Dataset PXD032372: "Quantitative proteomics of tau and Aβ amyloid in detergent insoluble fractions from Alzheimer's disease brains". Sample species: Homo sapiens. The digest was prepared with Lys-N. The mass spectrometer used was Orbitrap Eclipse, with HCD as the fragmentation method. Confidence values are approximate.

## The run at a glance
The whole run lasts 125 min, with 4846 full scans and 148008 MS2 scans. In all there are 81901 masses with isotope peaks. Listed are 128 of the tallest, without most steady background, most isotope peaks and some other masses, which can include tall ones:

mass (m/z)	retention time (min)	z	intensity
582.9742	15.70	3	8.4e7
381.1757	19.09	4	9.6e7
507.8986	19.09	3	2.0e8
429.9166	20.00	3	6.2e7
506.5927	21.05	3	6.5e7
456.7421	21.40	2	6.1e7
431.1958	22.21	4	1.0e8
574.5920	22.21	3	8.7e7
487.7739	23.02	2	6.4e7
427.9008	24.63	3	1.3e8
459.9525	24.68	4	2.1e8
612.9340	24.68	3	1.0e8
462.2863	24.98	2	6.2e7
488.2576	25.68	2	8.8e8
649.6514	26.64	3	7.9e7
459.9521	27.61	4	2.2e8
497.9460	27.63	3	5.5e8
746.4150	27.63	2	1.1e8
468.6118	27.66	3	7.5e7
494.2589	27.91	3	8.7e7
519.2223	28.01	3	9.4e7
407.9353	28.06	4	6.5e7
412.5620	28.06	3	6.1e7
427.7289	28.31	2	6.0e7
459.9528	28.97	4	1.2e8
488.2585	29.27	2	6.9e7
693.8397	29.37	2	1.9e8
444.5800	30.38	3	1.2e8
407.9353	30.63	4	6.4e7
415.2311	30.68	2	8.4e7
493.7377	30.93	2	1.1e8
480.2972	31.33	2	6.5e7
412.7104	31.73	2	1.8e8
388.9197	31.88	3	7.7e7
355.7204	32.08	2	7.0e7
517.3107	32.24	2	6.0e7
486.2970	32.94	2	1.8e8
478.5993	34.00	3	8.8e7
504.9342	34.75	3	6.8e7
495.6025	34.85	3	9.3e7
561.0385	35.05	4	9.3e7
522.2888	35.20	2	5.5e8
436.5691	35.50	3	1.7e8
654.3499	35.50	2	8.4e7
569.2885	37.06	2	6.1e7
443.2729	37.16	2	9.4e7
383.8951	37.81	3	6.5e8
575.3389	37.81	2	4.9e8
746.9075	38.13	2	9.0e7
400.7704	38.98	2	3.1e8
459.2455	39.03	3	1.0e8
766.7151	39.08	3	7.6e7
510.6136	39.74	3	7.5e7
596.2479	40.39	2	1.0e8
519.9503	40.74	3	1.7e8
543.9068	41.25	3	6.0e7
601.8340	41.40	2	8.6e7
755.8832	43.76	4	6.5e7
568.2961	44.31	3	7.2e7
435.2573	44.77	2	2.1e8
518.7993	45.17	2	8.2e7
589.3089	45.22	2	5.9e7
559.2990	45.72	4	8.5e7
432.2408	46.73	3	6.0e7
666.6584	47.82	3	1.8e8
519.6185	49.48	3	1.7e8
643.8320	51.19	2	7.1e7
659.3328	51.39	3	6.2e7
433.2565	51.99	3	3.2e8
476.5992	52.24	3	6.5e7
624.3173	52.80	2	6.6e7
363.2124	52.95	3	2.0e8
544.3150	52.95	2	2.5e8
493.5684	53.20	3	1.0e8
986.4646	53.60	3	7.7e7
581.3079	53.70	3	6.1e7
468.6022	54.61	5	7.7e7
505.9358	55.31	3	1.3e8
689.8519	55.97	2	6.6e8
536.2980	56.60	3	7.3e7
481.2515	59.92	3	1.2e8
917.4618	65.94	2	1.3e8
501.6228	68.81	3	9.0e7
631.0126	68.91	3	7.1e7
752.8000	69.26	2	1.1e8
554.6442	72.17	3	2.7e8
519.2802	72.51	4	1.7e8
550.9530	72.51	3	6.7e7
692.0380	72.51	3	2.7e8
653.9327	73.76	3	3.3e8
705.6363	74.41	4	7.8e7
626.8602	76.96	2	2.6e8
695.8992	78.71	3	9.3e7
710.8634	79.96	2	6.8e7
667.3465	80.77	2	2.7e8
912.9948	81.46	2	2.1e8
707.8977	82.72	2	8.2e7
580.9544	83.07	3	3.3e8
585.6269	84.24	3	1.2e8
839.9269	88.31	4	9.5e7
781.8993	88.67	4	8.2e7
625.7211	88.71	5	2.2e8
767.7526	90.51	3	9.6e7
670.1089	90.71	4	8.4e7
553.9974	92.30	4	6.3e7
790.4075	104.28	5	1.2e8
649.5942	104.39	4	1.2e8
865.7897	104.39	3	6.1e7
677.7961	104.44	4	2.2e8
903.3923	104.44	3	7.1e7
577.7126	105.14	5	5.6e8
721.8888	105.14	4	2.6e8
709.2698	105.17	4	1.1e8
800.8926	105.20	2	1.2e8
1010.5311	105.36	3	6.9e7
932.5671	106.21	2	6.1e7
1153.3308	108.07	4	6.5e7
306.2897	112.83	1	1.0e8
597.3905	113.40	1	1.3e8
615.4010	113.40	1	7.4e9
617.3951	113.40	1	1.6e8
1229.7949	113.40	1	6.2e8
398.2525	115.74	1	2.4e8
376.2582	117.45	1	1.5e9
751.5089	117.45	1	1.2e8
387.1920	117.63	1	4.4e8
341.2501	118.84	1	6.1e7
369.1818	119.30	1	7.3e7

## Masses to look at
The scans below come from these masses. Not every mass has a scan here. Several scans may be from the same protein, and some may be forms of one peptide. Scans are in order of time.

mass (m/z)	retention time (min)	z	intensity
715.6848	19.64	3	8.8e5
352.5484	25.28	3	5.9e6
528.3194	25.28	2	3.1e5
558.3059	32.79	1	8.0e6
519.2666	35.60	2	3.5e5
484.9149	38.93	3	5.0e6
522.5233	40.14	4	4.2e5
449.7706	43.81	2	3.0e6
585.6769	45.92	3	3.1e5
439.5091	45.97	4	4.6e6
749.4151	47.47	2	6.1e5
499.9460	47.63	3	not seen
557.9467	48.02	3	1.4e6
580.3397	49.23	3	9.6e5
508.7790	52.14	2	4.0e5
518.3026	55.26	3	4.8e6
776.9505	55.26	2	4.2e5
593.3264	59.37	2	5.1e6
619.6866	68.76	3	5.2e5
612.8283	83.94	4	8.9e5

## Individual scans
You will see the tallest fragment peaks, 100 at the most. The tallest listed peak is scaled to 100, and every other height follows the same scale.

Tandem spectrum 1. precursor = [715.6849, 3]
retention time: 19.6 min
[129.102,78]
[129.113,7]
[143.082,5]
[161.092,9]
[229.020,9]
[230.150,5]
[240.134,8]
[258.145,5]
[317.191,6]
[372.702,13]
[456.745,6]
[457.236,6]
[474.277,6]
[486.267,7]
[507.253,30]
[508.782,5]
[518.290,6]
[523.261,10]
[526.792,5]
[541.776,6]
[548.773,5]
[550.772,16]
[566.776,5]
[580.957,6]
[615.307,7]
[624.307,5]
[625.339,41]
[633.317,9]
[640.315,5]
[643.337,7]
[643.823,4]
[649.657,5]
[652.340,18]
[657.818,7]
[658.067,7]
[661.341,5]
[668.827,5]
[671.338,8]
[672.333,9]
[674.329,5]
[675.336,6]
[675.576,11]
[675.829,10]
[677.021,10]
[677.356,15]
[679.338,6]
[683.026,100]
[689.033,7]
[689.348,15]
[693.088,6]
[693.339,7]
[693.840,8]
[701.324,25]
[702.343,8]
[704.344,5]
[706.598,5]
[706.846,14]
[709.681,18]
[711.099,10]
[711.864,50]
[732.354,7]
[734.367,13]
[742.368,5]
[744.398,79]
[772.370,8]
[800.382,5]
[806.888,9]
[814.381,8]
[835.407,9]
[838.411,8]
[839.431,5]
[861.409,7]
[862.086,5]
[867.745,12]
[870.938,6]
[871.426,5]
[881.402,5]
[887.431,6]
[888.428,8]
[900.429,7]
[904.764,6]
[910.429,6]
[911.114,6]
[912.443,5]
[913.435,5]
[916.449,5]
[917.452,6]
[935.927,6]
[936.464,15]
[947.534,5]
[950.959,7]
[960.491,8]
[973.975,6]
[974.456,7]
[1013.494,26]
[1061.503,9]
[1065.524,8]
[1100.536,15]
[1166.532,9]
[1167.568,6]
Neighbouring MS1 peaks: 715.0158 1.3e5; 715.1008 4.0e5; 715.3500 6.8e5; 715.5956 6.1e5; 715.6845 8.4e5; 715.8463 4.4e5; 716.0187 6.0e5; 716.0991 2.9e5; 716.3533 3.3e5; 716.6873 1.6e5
Peptide: no confident match

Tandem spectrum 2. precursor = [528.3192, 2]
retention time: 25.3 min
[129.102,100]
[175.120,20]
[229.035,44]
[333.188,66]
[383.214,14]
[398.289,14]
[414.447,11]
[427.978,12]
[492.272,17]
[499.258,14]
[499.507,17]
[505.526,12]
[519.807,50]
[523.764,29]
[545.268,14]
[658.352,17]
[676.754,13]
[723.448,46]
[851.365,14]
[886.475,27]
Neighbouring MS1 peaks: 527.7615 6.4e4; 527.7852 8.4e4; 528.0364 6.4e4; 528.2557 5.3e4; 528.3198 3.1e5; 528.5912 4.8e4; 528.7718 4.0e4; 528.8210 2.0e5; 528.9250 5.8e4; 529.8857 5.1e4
Peptide: KLRLPDASR, 99%
Peaks accounted for: 175.120 y1, 333.188 y3, 398.289 b3, 519.807 prec-NH3²⁺, 545.268 y5, 658.352 y6, 723.448 b6

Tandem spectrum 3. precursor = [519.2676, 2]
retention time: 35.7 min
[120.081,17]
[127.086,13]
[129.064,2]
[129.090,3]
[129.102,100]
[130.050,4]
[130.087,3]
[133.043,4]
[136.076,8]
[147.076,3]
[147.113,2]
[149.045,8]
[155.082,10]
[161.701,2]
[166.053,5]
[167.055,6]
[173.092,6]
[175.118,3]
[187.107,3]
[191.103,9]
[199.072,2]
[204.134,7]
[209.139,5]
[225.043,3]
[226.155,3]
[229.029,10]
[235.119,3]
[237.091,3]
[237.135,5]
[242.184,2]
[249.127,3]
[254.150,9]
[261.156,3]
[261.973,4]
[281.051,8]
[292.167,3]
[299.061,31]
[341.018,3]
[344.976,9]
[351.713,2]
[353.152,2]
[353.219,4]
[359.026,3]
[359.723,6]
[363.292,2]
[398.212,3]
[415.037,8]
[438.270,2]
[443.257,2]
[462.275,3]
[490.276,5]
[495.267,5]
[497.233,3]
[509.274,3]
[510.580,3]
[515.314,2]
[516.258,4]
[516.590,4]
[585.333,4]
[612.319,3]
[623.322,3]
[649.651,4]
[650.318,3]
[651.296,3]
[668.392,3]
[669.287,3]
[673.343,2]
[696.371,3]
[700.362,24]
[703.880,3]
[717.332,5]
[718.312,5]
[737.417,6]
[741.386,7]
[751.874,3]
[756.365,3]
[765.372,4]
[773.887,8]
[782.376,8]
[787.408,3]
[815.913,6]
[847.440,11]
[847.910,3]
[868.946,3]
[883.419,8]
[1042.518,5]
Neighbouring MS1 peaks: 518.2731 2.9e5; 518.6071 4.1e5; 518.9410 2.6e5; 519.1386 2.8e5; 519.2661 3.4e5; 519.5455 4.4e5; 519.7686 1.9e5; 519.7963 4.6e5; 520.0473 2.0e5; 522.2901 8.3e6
Peptide: KAATAAADFTA, 90%
Peaks accounted for: 120.081 imm(F), 173.092 y2-H2O, 191.103 y2, 254.150 b3-NH3, 443.257 b5, 585.333 b7, 700.362 b8, 847.440 b9

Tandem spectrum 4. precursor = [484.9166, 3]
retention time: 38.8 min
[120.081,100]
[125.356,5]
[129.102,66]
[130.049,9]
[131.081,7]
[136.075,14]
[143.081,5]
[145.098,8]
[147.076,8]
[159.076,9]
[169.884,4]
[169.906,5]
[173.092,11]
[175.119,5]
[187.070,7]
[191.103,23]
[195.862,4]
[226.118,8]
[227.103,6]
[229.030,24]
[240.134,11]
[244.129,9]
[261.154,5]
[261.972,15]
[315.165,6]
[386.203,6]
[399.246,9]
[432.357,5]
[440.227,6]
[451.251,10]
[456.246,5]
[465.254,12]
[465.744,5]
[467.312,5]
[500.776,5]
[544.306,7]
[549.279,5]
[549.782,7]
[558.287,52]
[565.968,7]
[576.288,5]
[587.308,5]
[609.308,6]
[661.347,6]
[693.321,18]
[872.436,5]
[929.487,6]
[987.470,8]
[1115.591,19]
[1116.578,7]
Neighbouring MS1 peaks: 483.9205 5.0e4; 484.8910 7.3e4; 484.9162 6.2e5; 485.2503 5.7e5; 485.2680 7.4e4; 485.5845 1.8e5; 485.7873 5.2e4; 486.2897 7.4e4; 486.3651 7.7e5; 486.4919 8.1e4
Peptide: KDATKAATAAADFTA, 99%
Peaks accounted for: 120.081 imm(F), 143.081 int(AA), 159.076 int(DA-CO), 173.092 y2-H2O, 187.070 int(DA), 191.103 y2, 226.118 b2-H2O, 227.103 b2-NH3, 244.129 b2, 315.165 b3, 456.246 b10-H2O²⁺, 465.254 b10²⁺, 500.776 b11²⁺, 544.306 b5, 549.279 b12-H2O²⁺, 549.782 b12-NH3²⁺, 558.287 b12²⁺, 929.487 b10

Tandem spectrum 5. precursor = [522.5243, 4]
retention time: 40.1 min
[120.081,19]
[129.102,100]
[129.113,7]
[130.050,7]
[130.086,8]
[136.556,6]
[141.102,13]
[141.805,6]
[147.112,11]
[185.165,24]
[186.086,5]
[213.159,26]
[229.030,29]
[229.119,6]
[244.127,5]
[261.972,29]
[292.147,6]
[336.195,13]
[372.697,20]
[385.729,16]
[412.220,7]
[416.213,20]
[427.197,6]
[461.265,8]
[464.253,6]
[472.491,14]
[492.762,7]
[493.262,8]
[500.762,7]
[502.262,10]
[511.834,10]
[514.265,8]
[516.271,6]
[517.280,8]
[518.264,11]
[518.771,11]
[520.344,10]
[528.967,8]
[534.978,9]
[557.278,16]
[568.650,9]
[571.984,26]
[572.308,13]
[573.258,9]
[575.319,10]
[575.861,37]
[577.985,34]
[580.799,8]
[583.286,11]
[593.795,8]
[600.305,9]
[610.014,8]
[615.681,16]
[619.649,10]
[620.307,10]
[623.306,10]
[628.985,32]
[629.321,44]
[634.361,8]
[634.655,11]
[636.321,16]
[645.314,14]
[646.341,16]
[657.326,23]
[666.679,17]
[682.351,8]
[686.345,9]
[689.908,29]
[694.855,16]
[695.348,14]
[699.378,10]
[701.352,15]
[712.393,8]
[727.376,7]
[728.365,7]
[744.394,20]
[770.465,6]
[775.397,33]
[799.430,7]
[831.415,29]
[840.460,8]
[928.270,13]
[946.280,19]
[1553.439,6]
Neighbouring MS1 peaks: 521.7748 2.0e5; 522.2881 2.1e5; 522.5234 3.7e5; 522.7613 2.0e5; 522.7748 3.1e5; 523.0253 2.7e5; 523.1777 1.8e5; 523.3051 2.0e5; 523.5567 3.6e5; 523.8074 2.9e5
Peptide: KRE[Carbamidomethyl]EVVEEGAKEARSELA, 30% or KREE[Carbamidomethyl]VVEEGAKEARSELA, 30% or [Carbamidomethyl]-KREEVVEEGAKEARSELA, 10%
Fragments explained for the first candidate: 129.113 imm(R), 292.147 b4-NH3²⁺, 464.253 b7²⁺, 516.271 y10²⁺, 518.264 prec-NH3⁴⁺, 557.278 b9²⁺, 575.319 y5, 580.799 y11²⁺, 583.286 b4-NH3, 600.305 b4, 628.985 b16³⁺, 629.321 y6-NH3, 636.321 y12-H2O²⁺, 645.314 y12²⁺, 646.341 y6, 666.679 b17³⁺, 682.351 b5-NH3, 686.345 y13-NH3²⁺, 694.855 y13²⁺, 699.378 b5, 744.394 y14²⁺, 775.397 y7

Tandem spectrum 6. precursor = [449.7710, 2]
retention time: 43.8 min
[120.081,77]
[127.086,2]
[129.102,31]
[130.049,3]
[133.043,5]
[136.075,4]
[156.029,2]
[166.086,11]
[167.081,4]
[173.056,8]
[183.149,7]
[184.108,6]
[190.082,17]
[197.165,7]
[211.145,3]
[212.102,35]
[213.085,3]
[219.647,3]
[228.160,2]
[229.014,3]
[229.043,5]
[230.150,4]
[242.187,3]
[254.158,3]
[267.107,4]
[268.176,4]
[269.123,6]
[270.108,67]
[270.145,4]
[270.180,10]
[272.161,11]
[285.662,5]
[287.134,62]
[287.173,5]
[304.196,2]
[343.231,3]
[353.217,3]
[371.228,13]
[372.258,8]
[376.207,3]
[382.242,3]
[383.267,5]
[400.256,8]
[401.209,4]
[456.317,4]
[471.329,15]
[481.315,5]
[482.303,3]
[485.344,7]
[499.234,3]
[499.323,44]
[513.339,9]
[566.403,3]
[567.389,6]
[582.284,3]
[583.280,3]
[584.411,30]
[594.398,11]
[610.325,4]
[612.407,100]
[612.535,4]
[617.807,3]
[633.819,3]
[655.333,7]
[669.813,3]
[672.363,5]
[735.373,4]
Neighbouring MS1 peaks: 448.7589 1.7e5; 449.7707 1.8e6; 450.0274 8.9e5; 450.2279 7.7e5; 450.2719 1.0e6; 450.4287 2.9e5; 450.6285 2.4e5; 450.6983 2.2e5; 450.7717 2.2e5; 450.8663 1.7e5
Peptide: KTGIVLPNG, 99%
Peaks accounted for: 173.056 y2-NH3, 183.149 int(LP-CO), 184.108 int(PN-CO), 190.082 y2, 211.145 int(LP), 212.102 int(PN), 230.150 b2, 269.123 y3-H2O, 270.108 y3-NH3, 270.145 b3-NH3, 270.180 int(GIV), 272.161 int(TGI), 287.134 y3, 287.173 b3, 371.228 int(TGIV), 372.258 a4, 382.242 b4-H2O, 383.267 int(GIVL), 400.256 b4, 471.329 a5, 481.315 b5-H2O, 499.323 b5, 584.411 a6, 594.398 b6-H2O, 612.407 b6

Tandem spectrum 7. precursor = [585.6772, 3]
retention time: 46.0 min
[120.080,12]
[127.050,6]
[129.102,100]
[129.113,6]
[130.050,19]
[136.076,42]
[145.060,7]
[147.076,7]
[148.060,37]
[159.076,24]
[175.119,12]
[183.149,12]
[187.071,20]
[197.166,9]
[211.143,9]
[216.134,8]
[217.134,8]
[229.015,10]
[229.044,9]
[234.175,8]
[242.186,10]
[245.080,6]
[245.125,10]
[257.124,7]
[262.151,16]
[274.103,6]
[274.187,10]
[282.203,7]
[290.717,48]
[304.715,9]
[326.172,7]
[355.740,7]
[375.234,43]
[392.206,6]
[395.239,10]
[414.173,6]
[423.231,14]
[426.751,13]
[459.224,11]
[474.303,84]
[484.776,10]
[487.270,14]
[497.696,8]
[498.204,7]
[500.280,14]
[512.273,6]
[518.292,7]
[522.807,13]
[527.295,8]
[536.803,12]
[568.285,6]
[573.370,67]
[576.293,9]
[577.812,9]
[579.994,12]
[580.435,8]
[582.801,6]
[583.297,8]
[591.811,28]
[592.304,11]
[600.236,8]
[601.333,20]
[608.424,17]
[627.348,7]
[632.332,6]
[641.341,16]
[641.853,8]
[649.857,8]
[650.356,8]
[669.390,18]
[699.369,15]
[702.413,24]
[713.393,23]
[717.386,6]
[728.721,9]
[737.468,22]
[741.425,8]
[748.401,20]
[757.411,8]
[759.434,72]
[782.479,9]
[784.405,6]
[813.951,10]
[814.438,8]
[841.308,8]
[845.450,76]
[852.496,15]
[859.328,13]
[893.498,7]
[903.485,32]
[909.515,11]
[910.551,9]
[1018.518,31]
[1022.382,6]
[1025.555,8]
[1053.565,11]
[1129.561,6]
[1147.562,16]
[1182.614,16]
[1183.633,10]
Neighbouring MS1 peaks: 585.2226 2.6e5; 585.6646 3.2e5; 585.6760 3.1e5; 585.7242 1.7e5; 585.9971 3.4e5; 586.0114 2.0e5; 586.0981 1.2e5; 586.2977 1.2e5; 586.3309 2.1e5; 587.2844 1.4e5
Peptide: KISKPDLKPFTPEVR, 99%
Peaks accounted for: 120.080 imm(F), 129.113 imm(R), 175.119 y1, 242.186 b2, 274.187 y2, 423.231 y7²⁺, 487.270 y8²⁺, 500.280 y4, 579.994 prec-NH3³⁺, 601.333 y5, 641.341 y11-NH3²⁺, 649.857 y11²⁺, 650.356 y11²⁺ isotope, 669.390 b6, 741.425 b13²⁺, 748.401 y6, 757.411 y13²⁺, 782.479 b7, 813.951 y14²⁺, 845.450 y7, 1183.633 y10-H2O
Probable co-eluting peptide: KRIPIEDGSGEVVLSR/3 at m/z 585.66, with 262.151 y2, 375.234 y3, 474.303 y4, 573.370 y5, 608.424 b5, 702.413 y6, 737.468 b6, 759.434 y7, 852.496 b7, 903.485 y9, 909.515 b8, 1018.518 y10, 1053.565 b10, 1147.562 y11, 1182.614 b11

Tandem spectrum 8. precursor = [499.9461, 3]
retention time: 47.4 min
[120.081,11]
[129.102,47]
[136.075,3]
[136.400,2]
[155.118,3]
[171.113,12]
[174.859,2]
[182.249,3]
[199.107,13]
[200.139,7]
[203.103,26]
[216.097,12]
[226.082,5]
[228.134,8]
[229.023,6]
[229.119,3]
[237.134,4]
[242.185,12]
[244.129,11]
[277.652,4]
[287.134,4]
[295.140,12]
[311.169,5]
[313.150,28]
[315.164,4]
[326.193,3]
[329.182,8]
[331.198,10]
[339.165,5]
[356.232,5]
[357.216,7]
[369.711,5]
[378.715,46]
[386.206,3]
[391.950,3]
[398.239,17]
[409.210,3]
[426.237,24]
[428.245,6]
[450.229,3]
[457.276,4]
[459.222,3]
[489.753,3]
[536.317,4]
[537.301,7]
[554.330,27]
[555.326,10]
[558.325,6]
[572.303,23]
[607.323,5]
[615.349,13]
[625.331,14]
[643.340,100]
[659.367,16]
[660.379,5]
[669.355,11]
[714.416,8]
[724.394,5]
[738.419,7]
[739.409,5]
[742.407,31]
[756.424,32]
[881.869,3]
Peptide: KDLASGAVPTNLKPS, 99%
Peaks accounted for: 171.113 int(AV), 199.107 int(PT), 200.139 int(NL-CO), 203.103 y2, 216.097 int(TN), 228.134 int(NL), 229.119 int(DL), 242.185 int(LK), 244.129 b2, 277.652 b6-H2O²⁺, 287.134 int(ASGA), 295.140 int(PTN-H2O), 311.169 int(TNL-H2O), 313.150 int(PTN), 315.164 int(SGAV), 329.182 int(TNL), 331.198 y3, 356.232 int(NLK), 357.216 b3, 369.711 y7-H2O²⁺, 378.715 y7²⁺, 426.237 int(PTNL), 428.245 b4, 457.276 int(TNLK), 554.330 int(PTNLK), 558.325 y5, 572.303 b6, 615.349 a7, 625.331 b7-H2O, 643.340 b7, 659.367 y6, 714.416 a8, 724.394 b8-H2O, 738.419 y7-H2O, 742.407 b8, 756.424 y7

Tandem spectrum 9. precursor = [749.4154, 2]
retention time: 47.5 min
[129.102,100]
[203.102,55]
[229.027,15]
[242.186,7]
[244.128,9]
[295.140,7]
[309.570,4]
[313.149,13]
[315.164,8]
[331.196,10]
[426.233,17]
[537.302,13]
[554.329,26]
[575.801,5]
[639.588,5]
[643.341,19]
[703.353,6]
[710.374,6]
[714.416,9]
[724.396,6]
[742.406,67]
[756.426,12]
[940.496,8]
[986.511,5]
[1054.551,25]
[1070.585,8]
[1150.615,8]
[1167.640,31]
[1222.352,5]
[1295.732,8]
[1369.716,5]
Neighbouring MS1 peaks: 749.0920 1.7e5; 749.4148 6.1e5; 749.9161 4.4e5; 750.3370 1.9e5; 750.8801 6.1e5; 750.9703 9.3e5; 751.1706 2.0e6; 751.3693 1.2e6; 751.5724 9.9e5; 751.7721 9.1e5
Same neutral mass as scan 8, at another charge and at about the same time. Shared peaks include scan 8's b2, b7, b8, y2, y3 and y7.
Peptide: KDLASGAVPTNLKPS, 99%
Peaks accounted for: 203.102 y2, 242.186 int(LK), 244.128 b2, 295.140 int(PTN-H2O), 313.149 int(PTN), 315.164 int(SGAV), 331.196 y3, 426.233 int(PTNL), 554.329 int(PTNLK), 575.801 b12-NH3²⁺, 643.341 b7, 714.416 a8, 724.396 b8-H2O, 742.406 b8, 756.426 y7, 940.496 b10, 1054.551 b11, 1070.585 y11, 1150.615 b12-NH3, 1167.640 b12, 1295.732 b13, 1369.716 y14

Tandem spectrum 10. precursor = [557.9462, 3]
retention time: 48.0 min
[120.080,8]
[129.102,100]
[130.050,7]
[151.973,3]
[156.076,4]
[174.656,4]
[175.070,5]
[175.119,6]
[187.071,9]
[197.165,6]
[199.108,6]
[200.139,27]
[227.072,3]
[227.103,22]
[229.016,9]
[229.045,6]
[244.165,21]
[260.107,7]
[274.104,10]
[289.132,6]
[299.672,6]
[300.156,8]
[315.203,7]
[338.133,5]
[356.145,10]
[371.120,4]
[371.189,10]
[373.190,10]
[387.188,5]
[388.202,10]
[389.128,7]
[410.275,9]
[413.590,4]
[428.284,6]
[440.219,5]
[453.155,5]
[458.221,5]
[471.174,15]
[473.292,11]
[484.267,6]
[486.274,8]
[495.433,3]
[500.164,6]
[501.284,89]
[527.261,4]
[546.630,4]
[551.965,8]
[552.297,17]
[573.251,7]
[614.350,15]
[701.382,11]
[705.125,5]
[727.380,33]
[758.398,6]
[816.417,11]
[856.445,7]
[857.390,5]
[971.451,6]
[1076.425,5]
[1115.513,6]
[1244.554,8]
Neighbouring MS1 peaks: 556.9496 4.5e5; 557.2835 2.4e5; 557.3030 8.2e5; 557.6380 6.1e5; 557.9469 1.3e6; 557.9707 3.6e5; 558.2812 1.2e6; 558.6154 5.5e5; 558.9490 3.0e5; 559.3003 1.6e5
Peptide: KC[Carbamidomethyl]VLPEEDSGELAKP, 99%
Peaks accounted for: 244.165 y2, 274.104 int(SGE), 289.132 b2, 299.672 b5²⁺, 300.156 int(GEL), 315.203 y3, 338.133 int(PEE-H2O), 356.145 int(PEE), 373.190 int(C[Carbamidomethyl]VL), 387.188 int(SGEL), 388.202 b3, 389.128 int(EDSG), 410.275 y4-H2O, 428.284 y4, 471.174 int(PEED), 473.292 a4, 501.284 b4, 614.350 y6, 701.382 y7, 727.380 b6, 816.417 y8, 971.451 b8, 1115.513 b10, 1244.554 b11

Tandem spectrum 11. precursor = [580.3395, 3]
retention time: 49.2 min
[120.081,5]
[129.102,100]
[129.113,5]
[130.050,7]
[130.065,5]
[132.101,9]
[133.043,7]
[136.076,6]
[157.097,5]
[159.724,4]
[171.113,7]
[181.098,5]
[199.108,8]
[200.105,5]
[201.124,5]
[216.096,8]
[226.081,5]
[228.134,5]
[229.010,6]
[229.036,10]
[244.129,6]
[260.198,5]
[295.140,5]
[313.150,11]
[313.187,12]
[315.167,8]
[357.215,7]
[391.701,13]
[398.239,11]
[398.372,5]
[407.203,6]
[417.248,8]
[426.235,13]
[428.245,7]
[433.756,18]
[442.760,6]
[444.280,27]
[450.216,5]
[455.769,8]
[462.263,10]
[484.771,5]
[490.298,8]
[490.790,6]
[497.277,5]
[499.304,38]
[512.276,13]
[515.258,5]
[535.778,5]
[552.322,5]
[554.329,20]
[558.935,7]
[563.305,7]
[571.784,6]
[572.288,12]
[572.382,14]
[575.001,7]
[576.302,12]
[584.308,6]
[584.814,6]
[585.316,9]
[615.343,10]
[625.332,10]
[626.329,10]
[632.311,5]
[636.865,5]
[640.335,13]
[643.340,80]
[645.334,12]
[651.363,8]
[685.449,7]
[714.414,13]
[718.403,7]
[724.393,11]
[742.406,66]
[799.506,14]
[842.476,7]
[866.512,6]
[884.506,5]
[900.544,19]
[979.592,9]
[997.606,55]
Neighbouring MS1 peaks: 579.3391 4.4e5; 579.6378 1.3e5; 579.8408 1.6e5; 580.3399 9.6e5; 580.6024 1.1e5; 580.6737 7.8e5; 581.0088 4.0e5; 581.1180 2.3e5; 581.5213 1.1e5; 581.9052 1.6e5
Relative to scan 8, the neutral mass is about 241.18 Da heavier. Shared peaks include that scan's b2, b3, b4, b7 and b8. Moved by the same mass: that scan's y2 to 444.280 (y4 here), y3 to 572.382 (y5 here), y5 to 799.506 (y7 here), y6 to 900.544 (y8 here), y7 to 997.606 (y9 here).
Peptide: KDLASGAVPTNLKPSKI, 99%
Peaks accounted for: 132.101 y1, 171.113 int(AV), 181.098 int(PT-H2O), 199.108 int(PT), 216.096 int(TN), 228.134 int(NL), 244.129 b2, 260.198 y2, 295.140 int(PTN-H2O), 313.150 int(PTN), 313.187 int(KPS), 315.167 int(SGAV), 357.215 b3, 426.235 int(PTNL), 428.245 b4, 444.280 y4, 490.298 y9-H2O²⁺, 490.790 y9-NH3²⁺, 497.277 b5-H2O, 499.304 y9²⁺, 554.329 int(PTNLK), 572.382 y5, 615.343 a7, 625.332 b7-H2O, 643.340 b7, 685.449 y6, 714.414 a8, 724.393 b8-H2O, 742.406 b8, 799.506 y7, 900.544 y8, 979.592 y9-H2O, 997.606 y9

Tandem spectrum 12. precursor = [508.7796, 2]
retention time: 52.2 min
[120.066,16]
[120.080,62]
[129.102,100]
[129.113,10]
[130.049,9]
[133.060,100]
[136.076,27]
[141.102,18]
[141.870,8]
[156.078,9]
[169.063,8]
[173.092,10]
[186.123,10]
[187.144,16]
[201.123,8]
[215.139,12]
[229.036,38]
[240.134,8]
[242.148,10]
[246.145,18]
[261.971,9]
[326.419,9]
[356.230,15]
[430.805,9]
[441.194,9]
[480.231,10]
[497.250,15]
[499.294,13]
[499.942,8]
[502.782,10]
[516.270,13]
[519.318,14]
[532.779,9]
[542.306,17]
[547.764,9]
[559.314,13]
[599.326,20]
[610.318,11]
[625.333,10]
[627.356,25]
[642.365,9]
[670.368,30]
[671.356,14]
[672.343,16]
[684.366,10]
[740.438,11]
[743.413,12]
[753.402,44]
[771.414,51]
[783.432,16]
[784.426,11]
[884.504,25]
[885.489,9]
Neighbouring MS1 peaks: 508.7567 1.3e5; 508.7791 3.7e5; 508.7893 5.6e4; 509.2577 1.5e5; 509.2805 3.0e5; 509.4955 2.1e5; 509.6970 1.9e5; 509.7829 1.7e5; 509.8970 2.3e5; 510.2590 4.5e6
Peptide: KGAVWGATLN, 99%
Peaks accounted for: 133.060 y1, 186.123 b2, 240.134 b3-NH3, 246.145 y2, 356.230 b4, 542.306 b5, 599.326 b6, 670.368 b7, 753.402 b8-H2O, 771.414 b8, 884.504 b9

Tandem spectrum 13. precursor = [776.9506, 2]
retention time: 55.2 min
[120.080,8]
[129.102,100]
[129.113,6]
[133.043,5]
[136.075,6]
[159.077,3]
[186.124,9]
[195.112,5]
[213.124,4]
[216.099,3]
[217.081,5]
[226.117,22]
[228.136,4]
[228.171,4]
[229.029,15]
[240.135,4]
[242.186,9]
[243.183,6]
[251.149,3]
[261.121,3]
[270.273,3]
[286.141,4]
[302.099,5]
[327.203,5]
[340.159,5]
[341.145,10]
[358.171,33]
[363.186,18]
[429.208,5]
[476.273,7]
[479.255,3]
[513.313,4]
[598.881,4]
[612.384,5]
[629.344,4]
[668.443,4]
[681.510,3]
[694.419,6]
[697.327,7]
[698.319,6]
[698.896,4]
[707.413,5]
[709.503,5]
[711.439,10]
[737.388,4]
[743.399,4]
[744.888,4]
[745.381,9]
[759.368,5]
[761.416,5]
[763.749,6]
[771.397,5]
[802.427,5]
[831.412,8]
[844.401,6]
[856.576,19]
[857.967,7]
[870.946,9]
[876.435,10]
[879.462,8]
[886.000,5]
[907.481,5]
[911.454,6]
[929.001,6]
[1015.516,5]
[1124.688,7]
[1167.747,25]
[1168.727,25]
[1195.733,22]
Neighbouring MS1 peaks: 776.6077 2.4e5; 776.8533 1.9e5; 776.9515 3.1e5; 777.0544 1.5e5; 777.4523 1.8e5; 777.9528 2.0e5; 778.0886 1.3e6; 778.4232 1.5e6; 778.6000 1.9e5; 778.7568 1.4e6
Peptide: KIVRVLFPGNAPQN, 90%
Peaks accounted for: 120.080 imm(F), 129.113 imm(R), 242.186 b2, 261.121 y2, 340.159 y3-H2O, 341.145 y3-NH3, 358.171 y3, 429.208 y4, 681.510 a6, 697.327 y7, 709.503 b6, 844.401 y8, 856.576 b7, 1124.688 b10, 1195.733 b11

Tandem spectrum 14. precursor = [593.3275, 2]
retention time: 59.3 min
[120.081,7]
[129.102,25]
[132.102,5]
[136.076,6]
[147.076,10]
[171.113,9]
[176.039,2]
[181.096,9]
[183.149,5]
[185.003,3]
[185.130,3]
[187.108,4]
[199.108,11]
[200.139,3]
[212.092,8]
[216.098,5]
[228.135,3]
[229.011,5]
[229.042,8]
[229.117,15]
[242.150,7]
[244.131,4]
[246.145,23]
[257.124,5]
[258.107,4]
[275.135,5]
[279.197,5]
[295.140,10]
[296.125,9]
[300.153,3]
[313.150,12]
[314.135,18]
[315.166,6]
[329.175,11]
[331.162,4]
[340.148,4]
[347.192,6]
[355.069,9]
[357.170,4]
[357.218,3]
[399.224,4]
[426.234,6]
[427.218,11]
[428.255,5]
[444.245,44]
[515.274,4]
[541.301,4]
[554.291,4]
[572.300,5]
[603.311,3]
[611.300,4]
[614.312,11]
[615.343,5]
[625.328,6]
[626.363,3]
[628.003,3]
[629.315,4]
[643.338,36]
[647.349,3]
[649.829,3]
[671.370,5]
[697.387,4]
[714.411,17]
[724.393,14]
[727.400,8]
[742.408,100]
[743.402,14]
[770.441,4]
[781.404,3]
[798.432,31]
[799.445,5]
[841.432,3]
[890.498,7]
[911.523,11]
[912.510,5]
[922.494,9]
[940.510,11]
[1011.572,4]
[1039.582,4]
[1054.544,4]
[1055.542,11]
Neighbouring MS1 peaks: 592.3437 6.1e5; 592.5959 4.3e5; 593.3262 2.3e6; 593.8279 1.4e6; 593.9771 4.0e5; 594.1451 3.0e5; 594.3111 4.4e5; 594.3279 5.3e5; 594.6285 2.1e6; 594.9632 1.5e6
Against scan 9, the neutral mass is about 312.18 Da lighter. The peaks in common include scan 9's b2, b7, b8, b10 and b11. Shifted by that mass: scan 9's y7 to 444.245 (y4 here).
Peptide: KDLASGAVPTNL, 99%
Peaks accounted for: 132.102 y1, 171.113 int(AV), 181.096 int(PT-H2O), 185.130 int(LA), 199.108 int(PT), 216.098 int(TN), 228.135 y2-H2O, 229.117 y2-NH3, 244.131 b2, 246.145 y2, 295.140 int(PTN-H2O), 300.153 int(DLA), 313.150 int(PTN), 315.166 int(SGAV), 347.192 y3, 357.218 b3, 426.234 y4-H2O, 427.218 y4-NH3, 428.255 b4, 444.245 y4, 515.274 b5, 554.291 b6-H2O, 572.300 b6, 615.343 a7, 625.328 b7-H2O, 643.338 b7, 671.370 y7, 714.411 a8, 724.393 b8-H2O, 742.408 b8, 912.510 a10, 922.494 b10-H2O, 940.510 b10, 1054.544 b11

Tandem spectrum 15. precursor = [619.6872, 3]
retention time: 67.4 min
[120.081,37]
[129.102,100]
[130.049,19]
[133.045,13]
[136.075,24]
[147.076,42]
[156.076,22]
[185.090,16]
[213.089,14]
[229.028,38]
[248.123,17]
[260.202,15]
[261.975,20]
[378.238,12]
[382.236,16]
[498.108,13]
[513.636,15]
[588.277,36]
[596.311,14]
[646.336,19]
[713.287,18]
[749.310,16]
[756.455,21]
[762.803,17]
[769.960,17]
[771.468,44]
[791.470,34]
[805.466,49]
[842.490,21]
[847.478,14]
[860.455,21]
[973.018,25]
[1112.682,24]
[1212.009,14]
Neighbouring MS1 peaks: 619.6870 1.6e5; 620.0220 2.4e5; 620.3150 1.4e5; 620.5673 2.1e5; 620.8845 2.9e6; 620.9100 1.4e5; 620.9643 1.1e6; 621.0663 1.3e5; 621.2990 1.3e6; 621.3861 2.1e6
Peptide: KLRHLDFLRYPVATQ, 90%
Peaks accounted for: 120.081 imm(F), 130.049 y1-NH3, 136.075 imm(Y), 147.076 y1, 248.123 y2, 382.236 b6²⁺, 596.311 y10-H2O²⁺, 769.960 b12²⁺, 805.466 b13²⁺, 847.478 b14-NH3²⁺

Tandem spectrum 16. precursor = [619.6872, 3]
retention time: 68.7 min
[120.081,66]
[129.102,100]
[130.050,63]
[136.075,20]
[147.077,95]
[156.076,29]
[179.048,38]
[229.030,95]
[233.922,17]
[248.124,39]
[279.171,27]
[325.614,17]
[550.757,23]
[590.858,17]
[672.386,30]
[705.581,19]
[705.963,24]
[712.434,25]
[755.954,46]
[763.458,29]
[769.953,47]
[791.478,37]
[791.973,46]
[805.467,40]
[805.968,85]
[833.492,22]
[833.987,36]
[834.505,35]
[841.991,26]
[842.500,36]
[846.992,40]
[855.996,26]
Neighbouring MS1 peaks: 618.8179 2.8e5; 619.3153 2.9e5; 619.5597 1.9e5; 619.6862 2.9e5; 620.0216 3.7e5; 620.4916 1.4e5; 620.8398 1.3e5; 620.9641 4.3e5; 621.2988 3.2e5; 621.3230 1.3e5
Same precursor as scan 15. Recurring here: that scan's b12²⁺, b13²⁺, y1 and y2.
Peptide: KLRHLDFLRYPVATQ, 90%
Peaks accounted for: 120.081 imm(F), 130.050 y1-NH3, 136.075 imm(Y), 147.077 y1, 248.124 y2, 763.458 b6, 769.953 b12²⁺, 805.467 b13²⁺, 846.992 b14-H2O²⁺, 855.996 b14²⁺

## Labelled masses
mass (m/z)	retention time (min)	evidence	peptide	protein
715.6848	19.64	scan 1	unassigned	-
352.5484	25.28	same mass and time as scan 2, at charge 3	KLRLPDASR	MAP1A
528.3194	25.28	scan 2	KLRLPDASR	MAP1A
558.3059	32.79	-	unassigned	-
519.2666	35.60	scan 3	KAATAAADFTA	STRAP
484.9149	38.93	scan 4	KDATKAATAAADFTA	STRAP
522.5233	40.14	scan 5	KRE[Carbamidomethyl]EVVEEGAKEARSELA (only a guess)	MAP1A, if the peptide is right
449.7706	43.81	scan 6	KTGIVLPNG	MAP1A
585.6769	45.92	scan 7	KISKPDLKPFTPEVR	MAP1A
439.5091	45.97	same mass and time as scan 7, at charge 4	KISKPDLKPFTPEVR	MAP1A
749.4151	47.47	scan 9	KDLASGAVPTNLKPS	MAP1A
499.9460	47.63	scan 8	KDLASGAVPTNLKPS	MAP1A
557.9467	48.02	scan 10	KC[Carbamidomethyl]VLPEEDSGELAKP	STRAP
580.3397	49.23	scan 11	KDLASGAVPTNLKPSKI	MAP1A
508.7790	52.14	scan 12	KGAVWGATLN	STRAP
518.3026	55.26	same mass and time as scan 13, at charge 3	KIVRVLFPGNAPQN	MAP1A
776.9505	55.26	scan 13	KIVRVLFPGNAPQN	MAP1A
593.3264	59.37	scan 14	KDLASGAVPTNL	MAP1A
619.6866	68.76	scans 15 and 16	KLRHLDFLRYPVATQ	MAP1A
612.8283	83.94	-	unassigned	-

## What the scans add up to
- Scans 2, 6, 7, 8, 9, 11, 13, 14, 15 and 16: 8 peptides of Microtubule-associated protein 1A (MAP1A, P78559). These scans cover residues 142-150, 226-234, 261-274, 282-313 and 458-472 of its 2803 residues. Scan 5 may belong here too.
- Scans 3, 4, 10 and 12: 4 peptides of Serine-threonine kinase receptor-associated protein (STRAP, Q9Y3F4). These scans cover residues 59-83 and 304-318 of its 350 residues.